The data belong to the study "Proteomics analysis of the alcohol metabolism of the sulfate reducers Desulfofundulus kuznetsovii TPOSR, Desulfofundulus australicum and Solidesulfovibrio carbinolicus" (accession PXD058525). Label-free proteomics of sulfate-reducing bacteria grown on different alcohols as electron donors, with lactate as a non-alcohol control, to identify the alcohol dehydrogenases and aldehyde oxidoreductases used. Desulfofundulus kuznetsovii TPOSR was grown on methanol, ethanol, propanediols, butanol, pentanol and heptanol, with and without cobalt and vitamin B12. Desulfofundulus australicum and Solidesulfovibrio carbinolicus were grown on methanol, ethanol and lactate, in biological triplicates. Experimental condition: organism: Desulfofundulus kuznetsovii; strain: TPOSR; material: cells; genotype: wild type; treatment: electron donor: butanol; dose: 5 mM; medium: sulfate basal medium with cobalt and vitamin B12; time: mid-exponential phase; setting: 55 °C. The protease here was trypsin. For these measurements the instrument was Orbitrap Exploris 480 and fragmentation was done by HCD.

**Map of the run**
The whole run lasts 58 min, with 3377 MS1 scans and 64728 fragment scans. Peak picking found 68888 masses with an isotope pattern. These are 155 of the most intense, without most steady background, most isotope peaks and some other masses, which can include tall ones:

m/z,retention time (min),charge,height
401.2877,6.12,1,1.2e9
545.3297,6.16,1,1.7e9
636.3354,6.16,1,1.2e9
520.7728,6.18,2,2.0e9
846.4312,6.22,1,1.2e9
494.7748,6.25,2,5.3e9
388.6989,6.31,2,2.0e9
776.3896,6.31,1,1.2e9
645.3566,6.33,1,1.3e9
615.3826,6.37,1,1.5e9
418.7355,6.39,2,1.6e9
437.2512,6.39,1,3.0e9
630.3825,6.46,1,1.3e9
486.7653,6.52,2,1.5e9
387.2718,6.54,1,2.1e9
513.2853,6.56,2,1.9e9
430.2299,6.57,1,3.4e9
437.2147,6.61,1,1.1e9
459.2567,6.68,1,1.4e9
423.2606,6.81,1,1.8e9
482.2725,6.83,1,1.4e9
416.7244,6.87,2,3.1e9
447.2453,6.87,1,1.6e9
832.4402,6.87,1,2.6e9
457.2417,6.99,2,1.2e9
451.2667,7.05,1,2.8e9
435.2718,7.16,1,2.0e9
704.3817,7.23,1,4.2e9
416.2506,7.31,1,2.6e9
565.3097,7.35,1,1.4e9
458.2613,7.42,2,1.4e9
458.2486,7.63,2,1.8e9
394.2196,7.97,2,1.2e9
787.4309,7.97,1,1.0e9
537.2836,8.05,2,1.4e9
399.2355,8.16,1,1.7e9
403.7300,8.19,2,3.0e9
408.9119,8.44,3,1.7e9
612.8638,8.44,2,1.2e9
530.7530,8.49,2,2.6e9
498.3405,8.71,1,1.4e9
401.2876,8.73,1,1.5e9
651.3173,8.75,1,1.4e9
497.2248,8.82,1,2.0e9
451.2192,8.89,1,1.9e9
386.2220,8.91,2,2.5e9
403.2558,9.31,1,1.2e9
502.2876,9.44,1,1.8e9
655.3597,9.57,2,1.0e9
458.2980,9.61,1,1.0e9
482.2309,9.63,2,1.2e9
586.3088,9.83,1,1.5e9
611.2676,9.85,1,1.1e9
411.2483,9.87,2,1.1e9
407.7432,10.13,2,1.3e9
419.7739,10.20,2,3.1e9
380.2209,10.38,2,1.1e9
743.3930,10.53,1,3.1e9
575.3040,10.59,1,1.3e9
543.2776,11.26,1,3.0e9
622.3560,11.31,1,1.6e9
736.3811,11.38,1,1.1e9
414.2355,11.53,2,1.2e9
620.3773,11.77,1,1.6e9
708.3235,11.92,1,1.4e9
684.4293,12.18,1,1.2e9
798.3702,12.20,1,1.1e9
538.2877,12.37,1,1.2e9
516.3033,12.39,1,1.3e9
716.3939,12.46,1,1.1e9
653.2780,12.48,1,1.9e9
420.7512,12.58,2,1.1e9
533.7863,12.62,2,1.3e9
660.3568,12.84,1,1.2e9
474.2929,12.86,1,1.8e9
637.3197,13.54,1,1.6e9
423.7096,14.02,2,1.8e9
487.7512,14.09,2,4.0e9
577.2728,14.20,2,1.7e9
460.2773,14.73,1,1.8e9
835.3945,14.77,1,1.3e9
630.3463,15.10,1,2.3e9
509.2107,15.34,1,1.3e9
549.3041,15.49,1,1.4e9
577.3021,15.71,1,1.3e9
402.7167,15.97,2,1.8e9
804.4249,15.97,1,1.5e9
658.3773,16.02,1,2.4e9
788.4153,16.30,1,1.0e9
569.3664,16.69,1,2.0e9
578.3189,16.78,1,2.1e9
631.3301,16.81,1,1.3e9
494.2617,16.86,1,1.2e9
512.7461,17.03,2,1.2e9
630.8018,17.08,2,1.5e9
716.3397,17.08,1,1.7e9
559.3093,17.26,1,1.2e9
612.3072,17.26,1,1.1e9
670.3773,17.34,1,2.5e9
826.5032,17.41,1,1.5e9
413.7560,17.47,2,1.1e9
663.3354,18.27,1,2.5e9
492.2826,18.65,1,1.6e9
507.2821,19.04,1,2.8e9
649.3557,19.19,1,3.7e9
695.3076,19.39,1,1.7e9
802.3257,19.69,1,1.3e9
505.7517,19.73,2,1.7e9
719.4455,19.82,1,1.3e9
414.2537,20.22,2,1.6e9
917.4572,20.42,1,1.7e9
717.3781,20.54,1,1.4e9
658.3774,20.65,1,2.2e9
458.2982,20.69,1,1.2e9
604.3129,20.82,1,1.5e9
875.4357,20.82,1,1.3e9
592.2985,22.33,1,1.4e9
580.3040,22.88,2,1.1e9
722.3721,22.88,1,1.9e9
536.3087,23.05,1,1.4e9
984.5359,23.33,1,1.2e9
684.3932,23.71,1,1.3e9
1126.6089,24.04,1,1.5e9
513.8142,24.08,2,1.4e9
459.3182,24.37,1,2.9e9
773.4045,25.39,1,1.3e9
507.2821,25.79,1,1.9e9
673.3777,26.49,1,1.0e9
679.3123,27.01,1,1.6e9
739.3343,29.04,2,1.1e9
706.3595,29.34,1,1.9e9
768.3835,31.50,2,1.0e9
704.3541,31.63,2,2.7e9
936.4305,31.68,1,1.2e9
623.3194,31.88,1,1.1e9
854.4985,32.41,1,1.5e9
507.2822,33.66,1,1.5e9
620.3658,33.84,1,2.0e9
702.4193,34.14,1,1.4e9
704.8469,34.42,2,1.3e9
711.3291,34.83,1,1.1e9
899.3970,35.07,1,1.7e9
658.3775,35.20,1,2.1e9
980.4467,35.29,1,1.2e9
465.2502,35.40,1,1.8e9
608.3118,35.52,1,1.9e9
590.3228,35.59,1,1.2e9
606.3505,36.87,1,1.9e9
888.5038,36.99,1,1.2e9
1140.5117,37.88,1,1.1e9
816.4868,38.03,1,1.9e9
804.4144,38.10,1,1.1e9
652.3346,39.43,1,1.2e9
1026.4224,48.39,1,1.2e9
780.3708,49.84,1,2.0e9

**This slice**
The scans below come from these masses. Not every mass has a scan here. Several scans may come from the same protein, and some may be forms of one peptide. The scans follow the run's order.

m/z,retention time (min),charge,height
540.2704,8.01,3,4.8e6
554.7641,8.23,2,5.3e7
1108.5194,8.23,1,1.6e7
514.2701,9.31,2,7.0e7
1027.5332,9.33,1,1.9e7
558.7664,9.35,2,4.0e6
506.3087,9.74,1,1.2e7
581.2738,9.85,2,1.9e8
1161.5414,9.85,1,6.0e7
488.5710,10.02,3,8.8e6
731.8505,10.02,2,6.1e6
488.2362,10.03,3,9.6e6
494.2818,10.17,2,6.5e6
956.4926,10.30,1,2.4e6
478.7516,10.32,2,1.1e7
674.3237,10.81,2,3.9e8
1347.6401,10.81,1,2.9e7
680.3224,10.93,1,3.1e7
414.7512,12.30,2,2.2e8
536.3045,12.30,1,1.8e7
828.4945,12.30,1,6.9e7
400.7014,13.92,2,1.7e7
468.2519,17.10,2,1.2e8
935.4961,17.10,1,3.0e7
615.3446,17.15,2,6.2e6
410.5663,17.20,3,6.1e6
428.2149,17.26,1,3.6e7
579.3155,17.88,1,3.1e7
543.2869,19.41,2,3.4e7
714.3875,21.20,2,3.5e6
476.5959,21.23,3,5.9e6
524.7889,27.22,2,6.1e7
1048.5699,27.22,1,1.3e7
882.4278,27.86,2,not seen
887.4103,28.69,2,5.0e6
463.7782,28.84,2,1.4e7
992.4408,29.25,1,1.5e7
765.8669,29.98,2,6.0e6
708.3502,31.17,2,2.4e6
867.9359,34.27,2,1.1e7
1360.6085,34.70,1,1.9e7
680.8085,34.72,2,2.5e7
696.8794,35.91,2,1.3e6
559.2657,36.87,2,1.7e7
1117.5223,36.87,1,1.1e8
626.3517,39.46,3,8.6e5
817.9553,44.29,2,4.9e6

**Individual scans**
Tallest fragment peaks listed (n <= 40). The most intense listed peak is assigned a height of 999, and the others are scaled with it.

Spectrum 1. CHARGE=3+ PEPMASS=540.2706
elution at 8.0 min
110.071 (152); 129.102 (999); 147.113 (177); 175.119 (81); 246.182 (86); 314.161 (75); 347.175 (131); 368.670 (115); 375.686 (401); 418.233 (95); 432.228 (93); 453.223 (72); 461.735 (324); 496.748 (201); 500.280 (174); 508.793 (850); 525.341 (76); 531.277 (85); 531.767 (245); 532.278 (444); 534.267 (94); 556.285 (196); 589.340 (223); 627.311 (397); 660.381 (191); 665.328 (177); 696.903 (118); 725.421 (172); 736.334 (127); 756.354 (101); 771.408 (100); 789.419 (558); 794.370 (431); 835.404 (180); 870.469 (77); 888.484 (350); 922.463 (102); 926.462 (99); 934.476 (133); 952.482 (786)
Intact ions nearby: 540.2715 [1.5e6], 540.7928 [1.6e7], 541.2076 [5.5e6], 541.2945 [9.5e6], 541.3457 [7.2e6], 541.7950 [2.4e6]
ID: RNAVDHGIEPPEER (highly likely)
Matched peaks:
  375.686 b7++
  627.311 y5+
  496.748 b9++
  556.285 b5+
  110.071 H immonium
  347.175 b6++
  756.354 y6+
  926.462 y8+
  534.267 p-H2O+++
  432.228 b8++
  175.119 y1+
  314.161 y5++

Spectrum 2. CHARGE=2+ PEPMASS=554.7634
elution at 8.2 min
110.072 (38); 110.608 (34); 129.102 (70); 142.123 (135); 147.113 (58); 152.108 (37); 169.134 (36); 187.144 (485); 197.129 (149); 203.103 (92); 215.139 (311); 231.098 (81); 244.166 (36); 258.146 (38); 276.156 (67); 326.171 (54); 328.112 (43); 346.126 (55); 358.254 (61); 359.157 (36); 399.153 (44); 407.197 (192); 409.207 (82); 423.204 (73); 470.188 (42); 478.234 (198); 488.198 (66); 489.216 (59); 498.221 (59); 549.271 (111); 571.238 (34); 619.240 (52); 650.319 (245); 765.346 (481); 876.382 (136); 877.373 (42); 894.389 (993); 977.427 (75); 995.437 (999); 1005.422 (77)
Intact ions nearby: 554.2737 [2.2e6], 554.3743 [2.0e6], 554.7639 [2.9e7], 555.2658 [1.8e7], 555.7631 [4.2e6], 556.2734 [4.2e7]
ID: ITEDTAAMEK (almost certain)
Matched peaks:
  995.437 y9+
  894.389 y8+
  187.144 a2+
  765.346 y7+
  215.139 b2+
  650.319 y6+
  478.234 y4+
  407.197 y3+
  197.129 b2-H2O+
  876.382 y8-H2O+
  549.271 y5+
  203.103 internal TE-CO
  231.098 internal TE
  977.427 y9-H2O+
  129.102 y1-H2O+
  276.156 y2+
  498.221 y9++
  489.216 y9-H2O++
  147.113 y1+
  346.126 internal TED
  326.171 b3-H2O+
  328.112 internal TED-H2O
  258.146 y2-H2O+
  359.157 internal DTAA

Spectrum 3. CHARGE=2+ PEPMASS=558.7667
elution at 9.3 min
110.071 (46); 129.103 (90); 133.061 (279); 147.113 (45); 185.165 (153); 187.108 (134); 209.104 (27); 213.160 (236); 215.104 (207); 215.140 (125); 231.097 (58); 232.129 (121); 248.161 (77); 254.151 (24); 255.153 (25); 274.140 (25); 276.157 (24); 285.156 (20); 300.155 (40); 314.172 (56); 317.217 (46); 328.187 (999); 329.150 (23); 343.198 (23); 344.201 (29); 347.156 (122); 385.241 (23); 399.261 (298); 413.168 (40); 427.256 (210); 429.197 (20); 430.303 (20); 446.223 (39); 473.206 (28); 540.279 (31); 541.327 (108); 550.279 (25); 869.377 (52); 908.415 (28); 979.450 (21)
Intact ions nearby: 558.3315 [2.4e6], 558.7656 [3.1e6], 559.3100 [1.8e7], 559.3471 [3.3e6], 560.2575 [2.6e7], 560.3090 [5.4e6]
ID: HANHFFDTK (about even)
Matched peaks:
  129.103 y1-H2O+
  248.161 y2+
  869.377 b7+
  110.071 H immonium
  147.113 y1+
  908.415 y7+
  209.104 b2+
  979.450 y8+

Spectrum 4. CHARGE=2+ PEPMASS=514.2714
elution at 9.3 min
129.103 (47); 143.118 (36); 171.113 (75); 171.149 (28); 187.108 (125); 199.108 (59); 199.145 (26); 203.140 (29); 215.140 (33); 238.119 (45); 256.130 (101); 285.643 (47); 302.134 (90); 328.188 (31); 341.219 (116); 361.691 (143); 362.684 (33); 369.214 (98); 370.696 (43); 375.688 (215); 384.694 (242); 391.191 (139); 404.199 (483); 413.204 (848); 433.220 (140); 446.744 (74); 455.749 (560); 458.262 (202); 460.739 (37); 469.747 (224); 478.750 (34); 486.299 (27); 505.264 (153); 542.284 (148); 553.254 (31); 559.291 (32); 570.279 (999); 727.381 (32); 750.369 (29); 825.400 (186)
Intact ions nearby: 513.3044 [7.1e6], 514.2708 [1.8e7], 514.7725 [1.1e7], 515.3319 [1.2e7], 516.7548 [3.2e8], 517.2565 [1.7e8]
ID: RFEHPTGIA (almost certain)
Matched peaks:
  570.279 b4+
  413.204 b7++
  404.199 b7-H2O++
  384.694 b6++
  469.747 b8++
  375.688 b6-H2O++
  458.262 y5+
  825.400 b7+
  505.264 p-H2O++
  542.284 a4+
  433.220 b3+
  256.130 internal PTG
  369.214 internal PTGI
  171.113 internal GI
  199.108 internal PT
  285.643 b4++
  238.119 internal PTG-H2O
  460.739 b8-H2O++
  143.118 internal GI-CO
  362.684 y7++
  553.254 b4-NH3+
  750.369 b6-H2O+
  203.140 y2+

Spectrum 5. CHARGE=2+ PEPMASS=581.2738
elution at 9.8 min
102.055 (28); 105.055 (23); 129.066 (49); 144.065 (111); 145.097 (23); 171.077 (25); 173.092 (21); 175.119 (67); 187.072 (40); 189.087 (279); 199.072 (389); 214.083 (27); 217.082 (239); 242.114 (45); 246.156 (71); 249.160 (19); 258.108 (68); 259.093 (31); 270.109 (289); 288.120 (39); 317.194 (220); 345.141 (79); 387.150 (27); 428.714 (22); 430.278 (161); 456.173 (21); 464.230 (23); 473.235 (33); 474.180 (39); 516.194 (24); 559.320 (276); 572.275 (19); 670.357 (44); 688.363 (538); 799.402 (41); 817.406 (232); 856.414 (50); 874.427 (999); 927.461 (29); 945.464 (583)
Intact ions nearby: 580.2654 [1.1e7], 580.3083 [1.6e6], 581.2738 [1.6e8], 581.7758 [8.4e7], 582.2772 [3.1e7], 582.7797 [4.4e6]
ID: DTAGEEEIAAR (almost certain)
Matched peaks:
  874.427 y8+
  945.464 y9+
  688.363 y6+
  199.072 b2-H2O+
  270.109 b3-H2O+
  189.087 a2+
  559.320 y5+
  217.082 b2+
  817.406 y7+
  317.194 y3+
  430.278 y4+
  345.141 b4+
  246.156 y2+
  258.108 internal AGE
  175.119 y1+
  856.414 y8-H2O+
  129.066 internal AG
  670.357 y6-H2O+
  799.402 y7-H2O+
  187.072 internal GE
  474.180 b5+
  288.120 b3+
  473.235 y9++
  259.093 internal EE
  927.461 y9-H2O+
  102.055 E immonium
  387.150 internal AGEE
  145.097 internal TA-CO
  464.230 y9-H2O++
  428.714 y8-H2O++
  173.092 internal TA
  456.173 b5-H2O+

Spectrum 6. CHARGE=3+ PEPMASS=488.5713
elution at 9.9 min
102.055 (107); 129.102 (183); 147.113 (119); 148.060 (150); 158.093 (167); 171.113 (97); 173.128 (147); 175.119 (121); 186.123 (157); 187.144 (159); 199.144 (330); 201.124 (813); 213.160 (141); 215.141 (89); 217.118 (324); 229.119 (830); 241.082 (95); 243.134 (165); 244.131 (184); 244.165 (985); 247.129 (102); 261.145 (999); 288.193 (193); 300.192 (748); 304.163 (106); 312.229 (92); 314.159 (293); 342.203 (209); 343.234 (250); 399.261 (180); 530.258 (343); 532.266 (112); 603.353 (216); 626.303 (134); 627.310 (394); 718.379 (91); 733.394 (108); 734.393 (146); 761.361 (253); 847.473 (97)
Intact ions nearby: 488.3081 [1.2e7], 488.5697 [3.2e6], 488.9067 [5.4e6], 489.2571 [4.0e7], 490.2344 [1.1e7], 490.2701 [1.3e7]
ID: NAVDHGIEPPEER at M+1 (highly likely)
Matched peaks:
  627.310 y5+
  530.258 y4+
  314.159 y5++
  158.093 a2+
  175.119 y1+
  532.266 y9++
  102.055 E immonium
  304.163 y2+

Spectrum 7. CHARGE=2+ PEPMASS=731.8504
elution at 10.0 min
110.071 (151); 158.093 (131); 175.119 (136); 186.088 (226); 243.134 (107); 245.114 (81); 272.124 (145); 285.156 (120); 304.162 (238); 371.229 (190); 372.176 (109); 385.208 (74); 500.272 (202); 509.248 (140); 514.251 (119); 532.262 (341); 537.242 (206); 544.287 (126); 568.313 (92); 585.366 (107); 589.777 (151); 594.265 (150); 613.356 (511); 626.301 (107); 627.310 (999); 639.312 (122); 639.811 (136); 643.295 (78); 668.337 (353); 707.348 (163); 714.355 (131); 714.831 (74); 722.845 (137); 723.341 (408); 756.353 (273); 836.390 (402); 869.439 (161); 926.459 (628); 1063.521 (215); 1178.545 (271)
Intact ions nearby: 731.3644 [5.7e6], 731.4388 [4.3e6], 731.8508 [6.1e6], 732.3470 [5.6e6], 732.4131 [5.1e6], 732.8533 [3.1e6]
Against scan 1, this peptide measures about 156.10 Da lighter. Recurring here: that scan's y1+, y5+, y6+ and y8+.
ID: NAVDHGIEPPEER (almost certain)
Matched peaks:
  627.310 y5+
  926.459 y8+
  723.341 p-NH3++
  836.390 b8+
  532.262 y9++
  756.353 y6+
  1178.545 y10+
  304.162 y2+
  186.088 b2+
  1063.521 y9+
  537.242 b5+
  707.348 b7+
  869.439 y7+
  589.777 y10++
  110.071 H immonium
  594.265 b6+
  509.248 a5+
  722.845 p-H2O++
  175.119 y1+
  639.811 y11++ isotope
  158.093 a2+
  639.312 y11++
  285.156 b3+
  243.134 internal IE

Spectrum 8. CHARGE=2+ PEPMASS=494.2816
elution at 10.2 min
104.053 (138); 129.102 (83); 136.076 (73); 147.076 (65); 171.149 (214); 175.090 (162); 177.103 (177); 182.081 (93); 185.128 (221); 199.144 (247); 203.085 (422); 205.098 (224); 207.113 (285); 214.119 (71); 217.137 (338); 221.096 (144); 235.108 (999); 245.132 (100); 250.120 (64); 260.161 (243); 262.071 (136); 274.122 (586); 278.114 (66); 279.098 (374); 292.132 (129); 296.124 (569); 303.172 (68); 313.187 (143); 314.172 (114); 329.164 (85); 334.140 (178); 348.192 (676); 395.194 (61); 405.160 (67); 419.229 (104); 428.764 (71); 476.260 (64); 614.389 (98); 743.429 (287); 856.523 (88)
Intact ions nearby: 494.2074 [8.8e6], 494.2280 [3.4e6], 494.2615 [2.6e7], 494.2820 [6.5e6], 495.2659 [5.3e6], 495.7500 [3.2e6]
ID: MLEIEKPK (highly likely)
Matched peaks:
  217.137 a2+
  743.429 y6+
  104.053 M immonium
  245.132 b2+
  614.389 y5+
  856.523 y7+
  129.102 y1-H2O+
  428.764 y7++

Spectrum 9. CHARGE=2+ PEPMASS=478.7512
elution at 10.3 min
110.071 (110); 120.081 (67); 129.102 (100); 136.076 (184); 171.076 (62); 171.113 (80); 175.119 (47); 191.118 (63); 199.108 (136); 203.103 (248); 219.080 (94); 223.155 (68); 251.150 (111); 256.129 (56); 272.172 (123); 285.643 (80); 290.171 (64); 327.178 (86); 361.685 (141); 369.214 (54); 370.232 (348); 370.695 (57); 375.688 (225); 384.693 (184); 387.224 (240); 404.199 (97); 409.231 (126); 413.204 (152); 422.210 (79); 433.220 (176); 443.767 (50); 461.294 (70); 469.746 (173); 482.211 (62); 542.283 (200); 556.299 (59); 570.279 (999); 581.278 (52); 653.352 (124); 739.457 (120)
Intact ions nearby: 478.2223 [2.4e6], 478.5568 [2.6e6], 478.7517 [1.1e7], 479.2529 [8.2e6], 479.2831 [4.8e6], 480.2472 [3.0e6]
Compared with scan 4, the neutral mass is about 71.04 Da lighter. Recurring here: that scan's b3+, b4+, b4++, b6++ and b7++. Shifted by that mass: that scan's y5+ to 387.224 (y4+ here).
ID: RFEHPTGI (almost certain)
Matched peaks:
  570.279 b4+
  387.224 y4+
  375.688 b6-H2O++
  542.283 a4+
  384.693 b6++
  433.220 b3+
  469.746 p-H2O++
  413.204 b7++
  199.108 internal PT
  110.071 H immonium
  404.199 b7-H2O++
  285.643 b4++
  171.113 y2-H2O+
  120.081 F immonium
  290.171 y3+
  256.129 internal PTG
  369.214 y4-H2O+

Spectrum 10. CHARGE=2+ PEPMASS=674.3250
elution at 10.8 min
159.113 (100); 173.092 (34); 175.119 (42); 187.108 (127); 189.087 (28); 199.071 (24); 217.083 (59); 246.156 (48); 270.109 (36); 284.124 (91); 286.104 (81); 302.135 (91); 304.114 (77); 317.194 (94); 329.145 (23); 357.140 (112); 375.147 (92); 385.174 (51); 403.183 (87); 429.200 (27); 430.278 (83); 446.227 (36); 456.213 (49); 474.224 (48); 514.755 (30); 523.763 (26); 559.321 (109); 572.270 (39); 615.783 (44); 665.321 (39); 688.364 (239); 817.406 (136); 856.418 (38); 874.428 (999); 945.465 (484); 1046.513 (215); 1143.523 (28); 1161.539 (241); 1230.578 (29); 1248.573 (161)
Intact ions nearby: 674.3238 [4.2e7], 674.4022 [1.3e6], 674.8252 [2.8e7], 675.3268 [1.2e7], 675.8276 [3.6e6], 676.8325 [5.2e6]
Compared with scan 5, the neutral mass is about 186.10 Da heavier. Recurring here: scan 5's y2+, y3+, y4+, y5+, y6+, y7+, y8+ and y9+. Moved by the same mass: that scan's b2+ to 403.183 (b4+ here), b3+ to 474.224 (b5+ here).
ID: VSDTAGEEEIAAR (almost certain)
Matched peaks:
  874.428 y8+
  945.465 y9+
  1161.539 y11+
  688.364 y6+
  1046.513 y10+
  1248.573 y12+
  817.406 y7+
  187.108 b2+
  559.321 y5+
  159.113 a2+
  317.194 y3+
  284.124 b3-H2O+
  302.135 b3+
  403.183 b4+
  430.278 y4+
  286.104 internal SDT-H2O
  304.114 internal SDT
  217.083 internal DT
  385.174 b4-H2O+
  456.213 b5-H2O+
  246.156 y2+
  474.224 b5+
  615.783 y12-H2O++
  175.119 y1+
  572.270 y11-H2O++
  665.321 p-H2O++
  856.418 y8-H2O+
  446.227 a5+
  173.092 internal TA
  514.755 y10-H2O++
  189.087 internal DT-CO
  1143.523 y11-H2O+
  429.200 y8-NH3++
  523.763 y10++
  199.071 internal DT-H2O

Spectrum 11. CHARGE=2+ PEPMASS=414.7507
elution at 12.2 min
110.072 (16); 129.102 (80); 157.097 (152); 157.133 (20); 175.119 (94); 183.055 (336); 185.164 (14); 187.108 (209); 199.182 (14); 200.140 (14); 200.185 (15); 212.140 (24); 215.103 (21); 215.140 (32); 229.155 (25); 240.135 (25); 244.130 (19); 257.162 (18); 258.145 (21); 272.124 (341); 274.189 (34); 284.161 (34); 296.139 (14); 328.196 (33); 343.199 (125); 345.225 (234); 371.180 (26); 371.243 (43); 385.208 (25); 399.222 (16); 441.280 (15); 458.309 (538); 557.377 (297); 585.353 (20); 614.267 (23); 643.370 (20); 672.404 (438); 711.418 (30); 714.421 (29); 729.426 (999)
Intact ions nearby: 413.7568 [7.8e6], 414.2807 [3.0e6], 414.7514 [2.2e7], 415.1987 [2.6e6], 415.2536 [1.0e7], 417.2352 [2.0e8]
ID: VGDVIAVR (almost certain)
Matched peaks:
  729.426 y7+
  458.309 y4+
  672.404 y6+
  272.124 b3+
  557.377 y5+
  345.225 y3+
  187.108 internal DV-CO
  157.097 b2+
  175.119 y1+
  129.102 a2+
  274.189 y2+
  328.196 y3-NH3+
  711.418 y7-H2O+
  385.208 internal GDVI
  215.103 internal DV
  244.130 a3+
  257.162 y2-NH3+
  399.222 internal DVIA
  441.280 y4-NH3+

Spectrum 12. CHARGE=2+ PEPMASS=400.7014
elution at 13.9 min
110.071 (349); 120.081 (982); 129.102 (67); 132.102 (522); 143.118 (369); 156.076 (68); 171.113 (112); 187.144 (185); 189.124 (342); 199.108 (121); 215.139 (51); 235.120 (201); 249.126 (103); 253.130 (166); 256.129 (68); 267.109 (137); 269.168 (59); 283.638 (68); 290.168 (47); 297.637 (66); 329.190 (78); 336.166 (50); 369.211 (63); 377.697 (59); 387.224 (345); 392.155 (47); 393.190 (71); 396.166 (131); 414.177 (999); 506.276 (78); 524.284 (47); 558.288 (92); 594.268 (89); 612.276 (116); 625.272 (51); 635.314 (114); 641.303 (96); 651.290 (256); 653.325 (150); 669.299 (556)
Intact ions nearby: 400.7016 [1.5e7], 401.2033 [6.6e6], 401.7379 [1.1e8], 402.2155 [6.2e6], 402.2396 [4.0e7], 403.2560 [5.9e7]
Relative to scan 9, this peptide measures about 156.10 Da lighter. The peaks in common include scan 9's y3+ and y4+. Moved by the same mass: that scan's b4+ to 414.177 (b3+ here).
ID: FEHPTGI (almost certain)
Matched peaks:
  414.177 b3+
  120.081 F immonium
  669.299 b6+
  132.102 y1+
  110.071 H immonium
  387.224 y4+
  189.124 y2+
  651.290 b6-H2O+
  235.120 internal HP
  653.325 y6+
  267.109 internal EH
  396.166 b3-H2O+
  199.108 internal PT
  612.276 b5+
  635.314 y6-H2O+
  171.113 y2-H2O+
  249.126 a2+
  641.303 a6+
  594.268 b5-H2O+
  506.276 y5-H2O+
  393.190 internal HPTG
  256.129 internal PTG
  297.637 b5-H2O++
  369.211 y4-H2O+
  336.166 internal HPT
  290.168 y3+
  524.284 y5+

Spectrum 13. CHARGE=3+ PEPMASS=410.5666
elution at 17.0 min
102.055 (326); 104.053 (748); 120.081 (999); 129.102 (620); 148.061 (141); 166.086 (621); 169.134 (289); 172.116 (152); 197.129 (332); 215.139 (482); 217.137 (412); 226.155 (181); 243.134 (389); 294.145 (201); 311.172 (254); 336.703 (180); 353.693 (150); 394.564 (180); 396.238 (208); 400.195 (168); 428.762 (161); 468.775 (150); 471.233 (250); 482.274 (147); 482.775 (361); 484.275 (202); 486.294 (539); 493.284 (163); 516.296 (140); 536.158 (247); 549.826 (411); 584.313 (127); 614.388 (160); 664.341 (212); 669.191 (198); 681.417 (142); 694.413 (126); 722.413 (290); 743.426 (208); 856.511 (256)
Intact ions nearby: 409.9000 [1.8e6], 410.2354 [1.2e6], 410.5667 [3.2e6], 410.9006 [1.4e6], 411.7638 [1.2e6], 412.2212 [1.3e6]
ID: MLEIEKPKIE (almost certain)
Matched peaks:
  104.053 M immonium
  486.294 y4+
  217.137 a2+
  549.826 y9++
  243.134 y2-H2O+
  102.055 E immonium
  856.511 y7+
  743.426 y6+
  484.275 y8-H2O++
  493.284 y8++
  428.762 y7++
  614.388 y5+
  148.061 y1+

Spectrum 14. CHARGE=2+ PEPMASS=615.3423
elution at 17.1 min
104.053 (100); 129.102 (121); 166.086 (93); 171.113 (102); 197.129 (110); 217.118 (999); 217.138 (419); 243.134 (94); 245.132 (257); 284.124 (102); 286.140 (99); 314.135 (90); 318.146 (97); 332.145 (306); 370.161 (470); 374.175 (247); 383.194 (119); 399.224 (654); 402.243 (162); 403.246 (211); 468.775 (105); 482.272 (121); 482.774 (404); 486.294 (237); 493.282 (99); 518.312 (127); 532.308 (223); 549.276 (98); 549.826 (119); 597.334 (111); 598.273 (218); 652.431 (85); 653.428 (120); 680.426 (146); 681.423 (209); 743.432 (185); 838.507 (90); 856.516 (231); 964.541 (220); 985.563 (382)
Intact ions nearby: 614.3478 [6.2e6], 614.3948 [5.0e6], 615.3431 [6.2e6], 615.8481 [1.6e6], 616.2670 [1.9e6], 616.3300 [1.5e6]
Same neutral mass as scan 13, in a different charge state and at about the same time. Recurring here: scan 13's y4+, y6+, y7+, y8++ and y9++.
ID: MLEIEKPKIE (highly likely)
Matched peaks:
  217.138 a2+
  985.563 y8+
  245.132 b2+
  374.175 b3+
  486.294 y4+
  856.516 y7+
  743.432 y6+
  549.826 y9++
  104.053 M immonium
  493.282 y8++
  243.134 y2-H2O+
  838.507 y7-H2O+

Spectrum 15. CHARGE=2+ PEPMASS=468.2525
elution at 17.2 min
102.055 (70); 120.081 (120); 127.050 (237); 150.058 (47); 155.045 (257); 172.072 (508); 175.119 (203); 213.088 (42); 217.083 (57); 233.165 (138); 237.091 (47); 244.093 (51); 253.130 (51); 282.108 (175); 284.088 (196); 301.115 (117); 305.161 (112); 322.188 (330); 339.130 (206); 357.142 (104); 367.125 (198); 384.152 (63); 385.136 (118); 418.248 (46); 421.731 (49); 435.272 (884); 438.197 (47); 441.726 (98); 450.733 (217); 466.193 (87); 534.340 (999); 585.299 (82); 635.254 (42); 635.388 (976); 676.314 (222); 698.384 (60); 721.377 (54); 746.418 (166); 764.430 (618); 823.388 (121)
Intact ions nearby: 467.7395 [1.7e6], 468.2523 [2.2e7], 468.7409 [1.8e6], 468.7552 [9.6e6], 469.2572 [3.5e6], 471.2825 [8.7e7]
ID: GNETVLFR (almost certain)
Matched peaks:
  534.340 y4+
  635.388 y5+
  435.272 y3+
  764.430 y6+
  172.072 b2+
  322.188 y2+
  155.045 b2-NH3+
  175.119 y1+
  284.088 b3-NH3+
  746.418 y6-H2O+
  120.081 F immonium
  385.136 b4-NH3+
  301.115 b3+
  305.161 y2-NH3+
  102.055 E immonium
  384.152 b4-H2O+
  244.093 internal NE
  418.248 y3-NH3+

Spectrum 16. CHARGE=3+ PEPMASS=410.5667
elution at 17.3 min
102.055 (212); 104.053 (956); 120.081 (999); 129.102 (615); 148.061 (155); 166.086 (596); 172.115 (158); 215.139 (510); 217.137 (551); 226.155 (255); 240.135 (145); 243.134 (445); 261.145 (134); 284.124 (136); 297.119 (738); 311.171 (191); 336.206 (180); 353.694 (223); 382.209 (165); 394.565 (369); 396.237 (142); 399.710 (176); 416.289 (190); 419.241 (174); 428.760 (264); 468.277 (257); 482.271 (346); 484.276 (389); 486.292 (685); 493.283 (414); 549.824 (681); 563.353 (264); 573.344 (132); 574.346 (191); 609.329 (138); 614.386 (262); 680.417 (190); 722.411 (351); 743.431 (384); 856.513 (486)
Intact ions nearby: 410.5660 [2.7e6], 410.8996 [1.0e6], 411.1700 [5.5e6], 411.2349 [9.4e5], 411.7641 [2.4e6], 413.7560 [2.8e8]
Same precursor as scan 13 and at about the same time. The peaks in common include scan 13's y1+, y4+, y5+, y6+, y7+, y7++, y8++ and y9++.
ID: MLEIEKPKIE (almost certain)
Matched peaks:
  104.053 M immonium
  486.292 y4+
  549.824 y9++
  217.137 a2+
  856.513 y7+
  243.134 y2-H2O+
  493.283 y8++
  484.276 y8-H2O++
  743.431 y6+
  428.760 y7++
  614.386 y5+
  468.277 y4-H2O+
  226.155 internal KP
  102.055 E immonium
  148.061 y1+
  261.145 y2+

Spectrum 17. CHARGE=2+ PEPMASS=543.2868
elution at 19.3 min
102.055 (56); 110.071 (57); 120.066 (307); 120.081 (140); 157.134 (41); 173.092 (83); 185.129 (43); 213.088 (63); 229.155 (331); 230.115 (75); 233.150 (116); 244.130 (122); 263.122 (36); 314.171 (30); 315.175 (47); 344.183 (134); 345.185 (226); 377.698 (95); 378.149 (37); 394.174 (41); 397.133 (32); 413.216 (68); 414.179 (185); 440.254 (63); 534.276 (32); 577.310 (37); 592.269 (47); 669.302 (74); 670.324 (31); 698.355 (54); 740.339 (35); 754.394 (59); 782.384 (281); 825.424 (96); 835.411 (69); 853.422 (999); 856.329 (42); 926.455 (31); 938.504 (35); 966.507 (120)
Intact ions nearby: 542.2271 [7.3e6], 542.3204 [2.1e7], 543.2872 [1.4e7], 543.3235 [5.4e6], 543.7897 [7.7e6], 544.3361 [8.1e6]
Against scan 12, this peptide measures about 285.17 Da heavier. Recurring here: scan 12's b3+ and b6+. Moved by the same mass: scan 12's y6+ to 938.504 (y9+ here).
ID: FEHPTGIAIT (almost certain)
Matched peaks:
  853.422 b8+
  120.066 y1+
  782.384 b7+
  414.179 b3+
  120.081 F immonium
  966.507 b9+
  233.150 y2+
  825.424 a8+
  669.302 b6+
  835.411 b8-H2O+
  440.254 internal PTGIA
  754.394 a7+
  110.071 H immonium
  102.055 y1-H2O+
  185.129 internal IA
  157.134 internal IA-CO
  938.504 y9+
  534.276 p-H2O++

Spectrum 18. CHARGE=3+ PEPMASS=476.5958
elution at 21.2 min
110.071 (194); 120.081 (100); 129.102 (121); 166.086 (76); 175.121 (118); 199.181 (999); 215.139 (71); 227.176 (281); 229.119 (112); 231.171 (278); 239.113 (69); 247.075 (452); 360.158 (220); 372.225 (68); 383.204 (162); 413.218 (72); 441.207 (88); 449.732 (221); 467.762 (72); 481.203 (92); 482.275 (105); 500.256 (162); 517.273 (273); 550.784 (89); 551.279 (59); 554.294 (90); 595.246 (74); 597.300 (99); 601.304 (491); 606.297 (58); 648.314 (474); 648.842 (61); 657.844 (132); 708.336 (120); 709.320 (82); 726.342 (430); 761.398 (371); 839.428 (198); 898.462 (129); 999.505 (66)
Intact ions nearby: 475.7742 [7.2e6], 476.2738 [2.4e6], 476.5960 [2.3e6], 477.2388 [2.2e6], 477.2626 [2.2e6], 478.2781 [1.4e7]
ID: LLTTTHLMGGLDR (almost certain)
Matched peaks:
  199.181 a2+
  601.304 y11++
  648.314 y6+
  761.398 y7+
  227.176 b2+
  517.273 y5+
  449.732 y8++
  110.071 H immonium
  500.256 y9++
  657.844 y12++
  898.462 y8+
  175.121 y1+
  229.119 internal LD
  550.784 y10++
  441.207 internal TTTH
  215.139 internal LT
  239.113 internal TH
  999.505 y9+
  648.842 y12-H2O++

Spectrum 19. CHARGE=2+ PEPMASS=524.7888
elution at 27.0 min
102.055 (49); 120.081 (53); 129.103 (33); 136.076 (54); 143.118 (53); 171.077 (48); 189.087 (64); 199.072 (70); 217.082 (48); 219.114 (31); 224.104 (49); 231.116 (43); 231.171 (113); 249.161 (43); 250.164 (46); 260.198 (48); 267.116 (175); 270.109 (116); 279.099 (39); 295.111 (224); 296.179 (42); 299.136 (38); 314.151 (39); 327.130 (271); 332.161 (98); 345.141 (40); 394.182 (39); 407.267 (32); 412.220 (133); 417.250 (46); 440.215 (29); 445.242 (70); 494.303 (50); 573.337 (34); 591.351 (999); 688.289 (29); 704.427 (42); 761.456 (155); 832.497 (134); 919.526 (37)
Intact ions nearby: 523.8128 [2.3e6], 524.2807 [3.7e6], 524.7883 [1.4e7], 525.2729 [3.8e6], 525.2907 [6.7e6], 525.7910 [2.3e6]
ID: ESAGIPSFLK (almost certain)
Matched peaks:
  591.351 y5+
  327.130 b4-H2O+
  761.456 y7+
  832.497 y8+
  270.109 b3-H2O+
  332.161 internal PSF
  445.242 internal IPSF
  199.072 b2-H2O+
  189.087 a2+
  120.081 F immonium
  494.303 y4+
  102.055 a1+
  260.198 y2+
  217.082 b2+
  296.179 y5++
  345.141 b4+
  314.151 internal PSF-H2O
  919.526 y9+
  573.337 y5-H2O+
  129.103 y1-H2O+
  407.267 y3+
  440.215 b5-H2O+

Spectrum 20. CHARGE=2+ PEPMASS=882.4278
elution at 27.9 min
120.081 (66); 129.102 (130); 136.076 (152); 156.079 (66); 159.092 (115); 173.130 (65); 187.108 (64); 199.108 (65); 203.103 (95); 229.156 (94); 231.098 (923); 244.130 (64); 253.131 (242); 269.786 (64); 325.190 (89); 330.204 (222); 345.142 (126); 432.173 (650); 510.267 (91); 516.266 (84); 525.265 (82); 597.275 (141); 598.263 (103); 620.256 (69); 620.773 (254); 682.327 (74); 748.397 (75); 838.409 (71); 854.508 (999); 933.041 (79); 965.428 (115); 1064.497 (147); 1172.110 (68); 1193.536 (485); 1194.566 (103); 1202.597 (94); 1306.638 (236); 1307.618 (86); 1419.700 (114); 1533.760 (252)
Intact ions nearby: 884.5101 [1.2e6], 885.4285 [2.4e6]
ID: AGDIIHDQDVEILNPD (highly likely)
Matched peaks:
  231.098 y2+
  1193.536 b11+
  1533.760 b14+
  1306.638 b12+
  1064.497 b10+
  597.275 b11++
  345.142 y3+
  965.428 b9+
  1419.700 b13+
  838.409 y15-NH3++

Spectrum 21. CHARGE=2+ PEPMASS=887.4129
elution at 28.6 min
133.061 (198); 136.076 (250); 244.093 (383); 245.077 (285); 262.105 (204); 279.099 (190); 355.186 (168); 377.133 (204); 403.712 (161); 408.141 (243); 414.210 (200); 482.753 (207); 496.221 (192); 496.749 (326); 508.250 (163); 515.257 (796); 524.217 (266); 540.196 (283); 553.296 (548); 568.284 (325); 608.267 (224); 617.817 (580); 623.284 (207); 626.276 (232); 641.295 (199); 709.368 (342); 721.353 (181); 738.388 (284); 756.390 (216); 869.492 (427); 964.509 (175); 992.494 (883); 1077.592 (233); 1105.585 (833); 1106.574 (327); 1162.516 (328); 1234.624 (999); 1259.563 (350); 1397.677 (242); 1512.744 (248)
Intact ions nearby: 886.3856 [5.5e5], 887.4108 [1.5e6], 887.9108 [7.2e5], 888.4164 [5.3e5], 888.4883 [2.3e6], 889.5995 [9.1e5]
ID: AADRTPPPWLEYDEN (almost certain)
Matched peaks:
  1234.624 b11+
  992.494 b9+
  1105.585 b10+
  515.257 b5+
  617.817 b11++
  553.296 b10++
  244.093 y2-H2O+
  1259.563 y10+
  709.368 b7+
  1162.516 y9+
  496.749 b9++
  245.077 y2-NH3+
  540.196 y4+
  136.076 Y immonium
  408.141 internal EYD
  1397.677 b12+
  1077.592 a10+
  262.105 y2+
  377.133 y3+
  414.210 b4+
  133.061 y1+
  279.099 internal YD
  964.509 a9+
  355.186 b7++
  403.712 b8++

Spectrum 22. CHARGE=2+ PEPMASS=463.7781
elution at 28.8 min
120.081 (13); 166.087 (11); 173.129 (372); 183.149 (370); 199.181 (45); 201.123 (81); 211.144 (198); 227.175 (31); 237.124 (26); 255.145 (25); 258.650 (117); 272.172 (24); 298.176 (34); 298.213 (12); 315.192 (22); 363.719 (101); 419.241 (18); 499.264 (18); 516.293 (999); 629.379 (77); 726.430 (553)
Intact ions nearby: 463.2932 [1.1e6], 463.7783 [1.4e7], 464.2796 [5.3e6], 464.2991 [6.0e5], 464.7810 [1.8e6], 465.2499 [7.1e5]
ID: SLPLPFPR (almost certain)
Matched peaks:
  516.293 y4+
  726.430 y6+
  173.129 a2+
  183.149 internal LP-CO
  211.144 internal LP
  258.650 y4++
  363.719 y6++
  201.123 b2+
  629.379 y5+
  298.176 b3+
  255.145 y2-NH3+
  272.172 y2+
  315.192 y5++
  499.264 y4-NH3+
  419.241 y3+
  120.081 F immonium

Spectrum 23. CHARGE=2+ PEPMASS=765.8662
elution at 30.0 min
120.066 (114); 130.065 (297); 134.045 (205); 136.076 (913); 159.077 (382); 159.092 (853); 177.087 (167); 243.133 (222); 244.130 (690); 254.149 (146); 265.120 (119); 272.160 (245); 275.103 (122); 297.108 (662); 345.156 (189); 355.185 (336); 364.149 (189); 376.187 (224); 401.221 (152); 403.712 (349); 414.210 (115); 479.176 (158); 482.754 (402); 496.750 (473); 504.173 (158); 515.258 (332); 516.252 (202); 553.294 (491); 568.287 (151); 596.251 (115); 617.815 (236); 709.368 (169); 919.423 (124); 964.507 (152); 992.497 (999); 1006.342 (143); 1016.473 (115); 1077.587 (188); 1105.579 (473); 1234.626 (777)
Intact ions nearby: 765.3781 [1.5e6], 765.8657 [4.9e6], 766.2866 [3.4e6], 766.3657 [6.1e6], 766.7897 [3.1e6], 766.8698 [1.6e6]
Relative to scan 21, this peptide measures about 243.09 Da lighter. Recurring here: that scan's b7++, b8++, b9+, b9++, b10+, b10++, b11+ and b11++. Shifted by that mass: scan 21's y3+ to 134.045 (y1+ here), y4+ to 297.108 (y2+ here), y9+ to 919.423 (y7+ here), y10+ to 1016.473 (y8+ here).
ID: AADRTPPPWLEYD (almost certain)
Matched peaks:
  992.497 b9+
  136.076 Y immonium
  159.092 W immonium
  1234.626 b11+
  297.108 y2+
  553.294 b10++
  496.750 b9++
  1105.579 b10+
  403.712 b8++
  355.185 b7++
  515.258 b5+
  617.815 b11++
  243.133 internal LE
  134.045 y1+
  1077.587 a10+
  709.368 b7+
  964.507 a9+
  919.423 y7+
  1016.473 y8+
  414.210 b4+

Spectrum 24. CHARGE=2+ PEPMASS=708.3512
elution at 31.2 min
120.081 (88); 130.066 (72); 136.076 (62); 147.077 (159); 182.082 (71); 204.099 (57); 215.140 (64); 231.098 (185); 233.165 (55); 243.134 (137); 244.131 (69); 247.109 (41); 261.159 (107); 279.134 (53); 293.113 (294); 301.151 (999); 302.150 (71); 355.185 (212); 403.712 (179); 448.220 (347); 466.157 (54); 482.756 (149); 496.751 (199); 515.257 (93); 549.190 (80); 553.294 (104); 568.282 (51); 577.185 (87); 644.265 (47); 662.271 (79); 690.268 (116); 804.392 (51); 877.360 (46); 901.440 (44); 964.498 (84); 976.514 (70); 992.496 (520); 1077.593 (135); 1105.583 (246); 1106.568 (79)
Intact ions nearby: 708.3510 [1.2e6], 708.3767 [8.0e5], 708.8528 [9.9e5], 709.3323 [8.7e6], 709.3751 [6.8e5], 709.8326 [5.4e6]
Compared with scan 23, this peptide measures about 115.03 Da lighter. The peaks in common include that scan's b5+, b7++, b8++, b9+, b9++, b10+ and b10++. Moved by the same mass: that scan's y2+ to 182.082 (y1+ here), y7+ to 804.392 (y6+ here), y8+ to 901.440 (y7+ here).
ID: AADRTPPPWLEY (almost certain)
Matched peaks:
  992.496 b9+
  293.113 y2-H2O+
  1105.583 b10+
  355.185 b7++
  496.751 b9++
  403.712 b8++
  553.294 b10++
  515.257 b5+
  964.498 a9+
  182.082 y1+
  136.076 Y immonium
  804.392 y6+
  901.440 y7+

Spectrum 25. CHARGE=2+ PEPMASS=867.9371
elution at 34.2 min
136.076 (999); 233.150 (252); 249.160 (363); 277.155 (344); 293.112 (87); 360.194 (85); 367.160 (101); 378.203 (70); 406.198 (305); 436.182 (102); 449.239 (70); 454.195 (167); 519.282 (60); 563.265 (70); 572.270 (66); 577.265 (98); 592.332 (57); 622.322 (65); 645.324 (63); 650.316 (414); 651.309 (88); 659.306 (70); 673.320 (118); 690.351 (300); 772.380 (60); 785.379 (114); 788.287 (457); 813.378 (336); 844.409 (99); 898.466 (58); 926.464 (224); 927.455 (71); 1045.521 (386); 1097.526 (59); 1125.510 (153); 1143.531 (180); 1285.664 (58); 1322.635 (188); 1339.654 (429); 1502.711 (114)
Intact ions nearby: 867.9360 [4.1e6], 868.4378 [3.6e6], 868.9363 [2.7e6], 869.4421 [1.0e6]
ID: IYEIGNPGPDSPVYIT (almost certain)
Matched peaks:
  136.076 Y immonium
  1339.654 b13+
  1045.521 y10+
  249.160 a2+
  277.155 b2+
  406.198 b3+
  690.351 b6+
  233.150 y2+
  1322.635 b13-NH3+
  1143.531 b11+
  454.195 internal PGPDS
  673.320 b6-NH3+
  1502.711 b14+
  367.160 internal PGPD
  293.112 internal YE
  360.194 internal PVY
  378.203 a3+
  659.306 internal PDSPVY
  519.282 b4+
  592.332 y5+

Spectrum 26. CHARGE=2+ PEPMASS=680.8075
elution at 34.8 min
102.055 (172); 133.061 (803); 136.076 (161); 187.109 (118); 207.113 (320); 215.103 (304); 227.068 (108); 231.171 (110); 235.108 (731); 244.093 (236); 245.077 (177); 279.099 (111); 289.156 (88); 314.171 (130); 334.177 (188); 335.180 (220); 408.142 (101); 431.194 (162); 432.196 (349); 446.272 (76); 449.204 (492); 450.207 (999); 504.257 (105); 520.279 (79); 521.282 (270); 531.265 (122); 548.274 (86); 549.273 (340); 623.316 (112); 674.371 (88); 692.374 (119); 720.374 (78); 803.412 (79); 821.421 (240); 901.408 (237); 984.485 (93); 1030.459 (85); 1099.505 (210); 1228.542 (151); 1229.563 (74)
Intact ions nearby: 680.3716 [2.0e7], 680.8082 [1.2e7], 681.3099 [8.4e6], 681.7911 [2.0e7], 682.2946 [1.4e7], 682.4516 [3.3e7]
Compared with scan 21, the neutral mass is about 413.21 Da lighter. The peaks in common include that scan's y1+. Moved by the same mass: scan 21's b10+ to 692.374 (b6+ here), b11+ to 821.421 (b7+ here), b12+ to 984.485 (b8+ here).
ID: TPPPWLEYDEN (almost certain)
Matched peaks:
  133.061 y1+
  821.421 b7+
  244.093 y2-H2O+
  1099.505 b9+
  245.077 y2-NH3+
  102.055 E immonium
  136.076 Y immonium
  1228.542 b10+
  692.374 b6+
  623.316 internal PPWLE
  408.142 internal EYD
  984.485 b8+
  674.371 b6-H2O+
  803.412 b7-H2O+
  720.374 internal PPPWLE

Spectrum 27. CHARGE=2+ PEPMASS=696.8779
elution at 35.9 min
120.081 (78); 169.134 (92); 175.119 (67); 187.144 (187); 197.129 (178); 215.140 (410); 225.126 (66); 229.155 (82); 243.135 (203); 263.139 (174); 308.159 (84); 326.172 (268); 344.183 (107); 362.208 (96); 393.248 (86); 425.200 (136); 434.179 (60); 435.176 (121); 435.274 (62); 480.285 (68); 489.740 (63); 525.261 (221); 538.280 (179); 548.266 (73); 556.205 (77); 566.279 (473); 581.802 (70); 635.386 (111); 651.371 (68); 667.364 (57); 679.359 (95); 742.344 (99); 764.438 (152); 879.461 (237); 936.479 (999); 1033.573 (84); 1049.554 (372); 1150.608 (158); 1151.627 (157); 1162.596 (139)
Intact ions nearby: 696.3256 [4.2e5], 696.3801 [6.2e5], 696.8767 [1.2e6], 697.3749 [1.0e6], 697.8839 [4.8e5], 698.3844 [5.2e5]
Compared with scan 15, the neutral mass is about 457.25 Da heavier. The peaks in common include that scan's y1+, y3+, y5+ and y6+.
ID: ELTLGN[+0.9840]ETVLFR (highly likely)
Matched peaks:
  936.479 y8+
  215.140 a2+
  1049.554 y9+
  326.172 b3-H2O+
  879.461 y7+
  243.135 b2+
  1150.608 y10+
  764.438 y6+
  635.386 y5+
  344.183 b3+
  120.081 F immonium
  175.119 y1+
  225.126 b2-H2O+
  435.274 y3+

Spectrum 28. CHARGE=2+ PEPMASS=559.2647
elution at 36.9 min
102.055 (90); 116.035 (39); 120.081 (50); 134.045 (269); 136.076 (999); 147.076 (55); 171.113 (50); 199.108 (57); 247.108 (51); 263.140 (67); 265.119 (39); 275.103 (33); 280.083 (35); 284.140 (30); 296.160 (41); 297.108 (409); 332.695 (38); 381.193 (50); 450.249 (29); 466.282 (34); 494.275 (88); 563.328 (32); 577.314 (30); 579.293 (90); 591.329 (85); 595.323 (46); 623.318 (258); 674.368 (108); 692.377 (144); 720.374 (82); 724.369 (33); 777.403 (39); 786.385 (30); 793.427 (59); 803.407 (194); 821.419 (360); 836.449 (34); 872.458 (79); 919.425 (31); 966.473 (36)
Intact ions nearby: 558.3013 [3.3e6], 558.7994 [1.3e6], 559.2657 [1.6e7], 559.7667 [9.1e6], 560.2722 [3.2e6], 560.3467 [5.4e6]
Against scan 23, this peptide measures about 413.20 Da lighter. Recurring here: that scan's y1+, y2+ and y7+. Shifted by that mass: scan 23's b7+ to 296.160 (b3+ here), b9+ to 579.293 (b5+ here), b10+ to 692.377 (b6+ here), b11+ to 821.419 (b7+ here).
ID: TPPPWLEYD (almost certain)
Matched peaks:
  136.076 Y immonium
  297.108 y2+
  821.419 b7+
  134.045 y1+
  623.318 internal PPWLE
  803.407 b7-H2O+
  692.377 b6+
  674.368 b6-H2O+
  102.055 E immonium
  579.293 b5+
  494.275 internal PPWL
  591.329 internal PPPWL
  720.374 internal PPPWLE
  793.427 a7+
  199.108 b2+
  171.113 a2+
  381.193 internal PPW
  296.160 b3+
  116.035 y1-H2O+
  966.473 b8-H2O+
  919.425 y7+
  786.385 internal PPWLEY
  284.140 internal PW

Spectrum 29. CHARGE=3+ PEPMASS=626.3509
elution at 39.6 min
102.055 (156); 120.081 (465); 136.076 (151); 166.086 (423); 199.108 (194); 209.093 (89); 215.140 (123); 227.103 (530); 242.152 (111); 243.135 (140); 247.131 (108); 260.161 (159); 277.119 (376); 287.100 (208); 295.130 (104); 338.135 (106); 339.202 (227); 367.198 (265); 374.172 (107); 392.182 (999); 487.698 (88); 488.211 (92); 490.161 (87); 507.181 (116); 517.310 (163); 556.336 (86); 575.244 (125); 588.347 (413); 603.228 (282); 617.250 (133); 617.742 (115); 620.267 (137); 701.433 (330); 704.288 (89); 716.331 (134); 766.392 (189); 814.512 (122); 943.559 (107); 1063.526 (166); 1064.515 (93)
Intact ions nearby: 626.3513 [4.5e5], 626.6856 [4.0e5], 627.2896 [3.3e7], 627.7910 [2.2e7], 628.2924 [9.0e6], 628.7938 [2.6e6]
ID: NKFGGVYPAEIIAQTLR (highly likely)
Matched peaks:
  120.081 F immonium
  588.347 y5+
  701.433 y6+
  766.392 b7+
  1063.526 b10+
  517.310 y4+
  102.055 E immonium
  136.076 Y immonium
  814.512 y7+
  943.559 y8+
  556.336 y10++

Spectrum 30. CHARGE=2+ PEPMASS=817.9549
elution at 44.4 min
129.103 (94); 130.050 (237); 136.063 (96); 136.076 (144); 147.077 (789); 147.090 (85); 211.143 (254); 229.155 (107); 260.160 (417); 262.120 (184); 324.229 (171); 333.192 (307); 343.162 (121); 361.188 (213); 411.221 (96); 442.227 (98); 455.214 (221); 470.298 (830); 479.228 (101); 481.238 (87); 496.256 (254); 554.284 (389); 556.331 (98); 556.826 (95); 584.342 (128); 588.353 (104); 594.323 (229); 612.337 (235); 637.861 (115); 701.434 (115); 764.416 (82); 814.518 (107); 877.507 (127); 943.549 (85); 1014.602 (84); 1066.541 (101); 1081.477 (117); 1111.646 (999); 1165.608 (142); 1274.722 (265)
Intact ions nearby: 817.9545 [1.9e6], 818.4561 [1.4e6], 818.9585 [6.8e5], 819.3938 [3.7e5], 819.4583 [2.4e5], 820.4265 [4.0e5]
Compared with scan 29, this peptide measures about 242.14 Da lighter. The peaks in common include scan 29's y5+, y6+, y7+, y8+ and y10++.
ID: FGGVYPAEIIAQTLR (almost certain)
Matched peaks:
  1111.646 y10+
  333.192 a4+
  1274.722 y11+
  361.188 b4+
  262.120 b3+
  136.076 Y immonium
  637.861 y11++
  701.434 y6+
  814.518 y7+
  588.353 y5+
  556.331 y10++
  943.549 y8+
  1014.602 y9+

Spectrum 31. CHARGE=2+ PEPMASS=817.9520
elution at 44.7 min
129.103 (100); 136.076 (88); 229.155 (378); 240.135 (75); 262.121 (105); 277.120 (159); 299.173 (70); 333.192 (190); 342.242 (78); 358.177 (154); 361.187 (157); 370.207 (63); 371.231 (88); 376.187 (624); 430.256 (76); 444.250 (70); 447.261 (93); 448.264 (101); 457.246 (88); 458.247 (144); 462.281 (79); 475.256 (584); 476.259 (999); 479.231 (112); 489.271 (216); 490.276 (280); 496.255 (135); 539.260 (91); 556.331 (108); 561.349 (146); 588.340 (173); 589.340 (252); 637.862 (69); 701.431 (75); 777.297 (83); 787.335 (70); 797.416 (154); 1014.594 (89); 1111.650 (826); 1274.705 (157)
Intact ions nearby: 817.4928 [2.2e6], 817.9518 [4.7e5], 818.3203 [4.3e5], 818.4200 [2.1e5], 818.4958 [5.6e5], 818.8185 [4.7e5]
The same precursor as scan 30 and at about the same time. The peaks in common include scan 30's b4+, y5+, y6+, y9+, y10+, y10++, y11+ and y11++.
ID: FGGVYPAEIIAQTLR (highly likely)
Matched peaks:
  1111.650 y10+
  333.192 a4+
  588.340 y5+
  361.187 b4+
  1274.705 y11+
  556.331 y10++
  262.121 b3+
  1014.594 y9+
  136.076 Y immonium
  701.431 y6+
  637.862 y11++

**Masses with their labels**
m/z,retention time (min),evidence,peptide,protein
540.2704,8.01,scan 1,RNAVDHGIEPPEER,Chemotaxis protein CheA (A0A1M6K131)
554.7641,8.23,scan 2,ITEDTAAMEK,a variant or close relative of CO-methylating acetyl-CoA synthase corrinoid iron-sulfur protein large subunit (A0A1M6DNA6)
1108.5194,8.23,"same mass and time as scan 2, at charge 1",ITEDTAAMEK,a variant or close relative of CO-methylating acetyl-CoA synthase corrinoid iron-sulfur protein large subunit (A0A1M6DNA6)
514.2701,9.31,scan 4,RFEHPTGIA,CO-methylating acetyl-CoA synthase corrinoid iron-sulfur protein large subunit (A0A1M6DNA6)
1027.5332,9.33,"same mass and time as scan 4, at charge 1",RFEHPTGIA,CO-methylating acetyl-CoA synthase corrinoid iron-sulfur protein large subunit (A0A1M6DNA6)
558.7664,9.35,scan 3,HANHFFDTK (uncertain),"Pyruvate kinase C-terminal domain-containing protein (A0A1M6EZQ3), if the peptide is right"
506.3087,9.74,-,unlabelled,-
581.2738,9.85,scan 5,DTAGEEEIAAR,CO-methylating acetyl-CoA synthase corrinoid iron-sulfur protein large subunit (A0A1M6DNA6)
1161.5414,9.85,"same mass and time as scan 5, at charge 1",DTAGEEEIAAR,CO-methylating acetyl-CoA synthase corrinoid iron-sulfur protein large subunit (A0A1M6DNA6)
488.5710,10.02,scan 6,NAVDHGIEPPEER at M+1,Chemotaxis protein CheA (A0A1M6K131)
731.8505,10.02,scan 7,NAVDHGIEPPEER,Chemotaxis protein CheA (A0A1M6K131)
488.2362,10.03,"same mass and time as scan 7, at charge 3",NAVDHGIEPPEER,Chemotaxis protein CheA (A0A1M6K131)
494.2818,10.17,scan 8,MLEIEKPK,rpoA
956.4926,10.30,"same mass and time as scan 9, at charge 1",RFEHPTGI,CO-methylating acetyl-CoA synthase corrinoid iron-sulfur protein large subunit (A0A1M6DNA6)
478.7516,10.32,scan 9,RFEHPTGI,CO-methylating acetyl-CoA synthase corrinoid iron-sulfur protein large subunit (A0A1M6DNA6)
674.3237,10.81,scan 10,VSDTAGEEEIAAR,CO-methylating acetyl-CoA synthase corrinoid iron-sulfur protein large subunit (A0A1M6DNA6)
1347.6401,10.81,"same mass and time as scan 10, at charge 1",VSDTAGEEEIAAR,CO-methylating acetyl-CoA synthase corrinoid iron-sulfur protein large subunit (A0A1M6DNA6)
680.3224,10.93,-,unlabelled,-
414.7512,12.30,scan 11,VGDVIAVR,rpsD
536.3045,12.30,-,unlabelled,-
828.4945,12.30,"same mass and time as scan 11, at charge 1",VGDVIAVR,rpsD
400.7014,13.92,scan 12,FEHPTGI,CO-methylating acetyl-CoA synthase corrinoid iron-sulfur protein large subunit (A0A1M6DNA6)
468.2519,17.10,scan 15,GNETVLFR,CO-methylating acetyl-CoA synthase corrinoid iron-sulfur protein large subunit (A0A1M6DNA6)
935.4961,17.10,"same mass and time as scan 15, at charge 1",GNETVLFR,CO-methylating acetyl-CoA synthase corrinoid iron-sulfur protein large subunit (A0A1M6DNA6)
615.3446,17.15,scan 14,MLEIEKPKIE,rpoA
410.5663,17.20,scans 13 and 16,MLEIEKPKIE,rpoA
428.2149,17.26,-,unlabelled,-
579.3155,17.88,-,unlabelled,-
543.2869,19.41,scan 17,FEHPTGIAIT,CO-methylating acetyl-CoA synthase corrinoid iron-sulfur protein large subunit (A0A1M6DNA6)
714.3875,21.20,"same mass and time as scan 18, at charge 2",LLTTTHLMGGLDR,Pyruvate kinase C-terminal domain-containing protein (A0A1M6EZQ3)
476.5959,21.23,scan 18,LLTTTHLMGGLDR,Pyruvate kinase C-terminal domain-containing protein (A0A1M6EZQ3)
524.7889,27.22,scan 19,ESAGIPSFLK,CO-methylating acetyl-CoA synthase corrinoid iron-sulfur protein large subunit (A0A1M6DNA6)
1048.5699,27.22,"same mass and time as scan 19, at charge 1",ESAGIPSFLK,CO-methylating acetyl-CoA synthase corrinoid iron-sulfur protein large subunit (A0A1M6DNA6)
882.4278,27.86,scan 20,AGDIIHDQDVEILNPD,rpoA
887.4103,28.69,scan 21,AADRTPPPWLEYDEN,rpsD
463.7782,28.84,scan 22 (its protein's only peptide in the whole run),SLPLPFPR,Uncharacterized protein (A0A1M6E0V1) (rests on one peptide)
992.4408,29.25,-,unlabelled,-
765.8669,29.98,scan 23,AADRTPPPWLEYD,rpsD
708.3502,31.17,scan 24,AADRTPPPWLEY,rpsD
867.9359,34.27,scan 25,IYEIGNPGPDSPVYIT,CO-methylating acetyl-CoA synthase corrinoid iron-sulfur protein large subunit (A0A1M6DNA6)
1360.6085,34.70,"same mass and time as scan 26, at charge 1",TPPPWLEYDEN,rpsD
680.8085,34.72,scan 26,TPPPWLEYDEN,rpsD
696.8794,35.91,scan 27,ELTLGN[+0.9840]ETVLFR,CO-methylating acetyl-CoA synthase corrinoid iron-sulfur protein large subunit (A0A1M6DNA6)
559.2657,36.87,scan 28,TPPPWLEYD,rpsD
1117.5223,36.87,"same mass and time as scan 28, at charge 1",TPPPWLEYD,rpsD
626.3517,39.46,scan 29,NKFGGVYPAEIIAQTLR,Pyruvate kinase C-terminal domain-containing protein (A0A1M6EZQ3)
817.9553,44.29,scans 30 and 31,FGGVYPAEIIAQTLR,Pyruvate kinase C-terminal domain-containing protein (A0A1M6EZQ3)

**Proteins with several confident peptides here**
- Scans 1, 6 and 7: 2 peptides of Chemotaxis protein CheA (SAMN02745219_02756, A0A1M6K131, Desulfofundulus thermosubterraneus). These scans cover residues 448-461 of its 726 residues.
- Scans 2, 4, 5, 9, 10, 12, 15, 17, 19, 25 and 27: 11 peptides of CO-methylating acetyl-CoA synthase corrinoid iron-sulfur protein large subunit (SAMN02745219_00979, A0A1M6DNA6, Desulfofundulus thermosubterraneus) or of its close relatives.
- Scans 8, 13, 14, 16 and 20: 3 peptides of DNA-directed RNA polymerase subunit alpha (rpoA, A0A1M6GAI9, Desulfofundulus thermosubterraneus). These scans cover residues 1-10 and 109-124 of its 315 residues.
- Scans 11, 21, 23, 24, 26 and 28: 6 peptides of Small ribosomal subunit protein uS4 (rpsD, A0A1M4Z049, Desulfofundulus australicus). These scans cover residues 141-148 and 164-178 of its 208 residues.
- Scans 18, 29, 30 and 31: 3 peptides of Pyruvate kinase C-terminal domain-containing protein (SAMN02745219_01340, A0A1M6EZQ3, Desulfofundulus thermosubterraneus). These scans cover residues 82-94 and 98-114 of its 181 residues. Scan 3 may belong here too.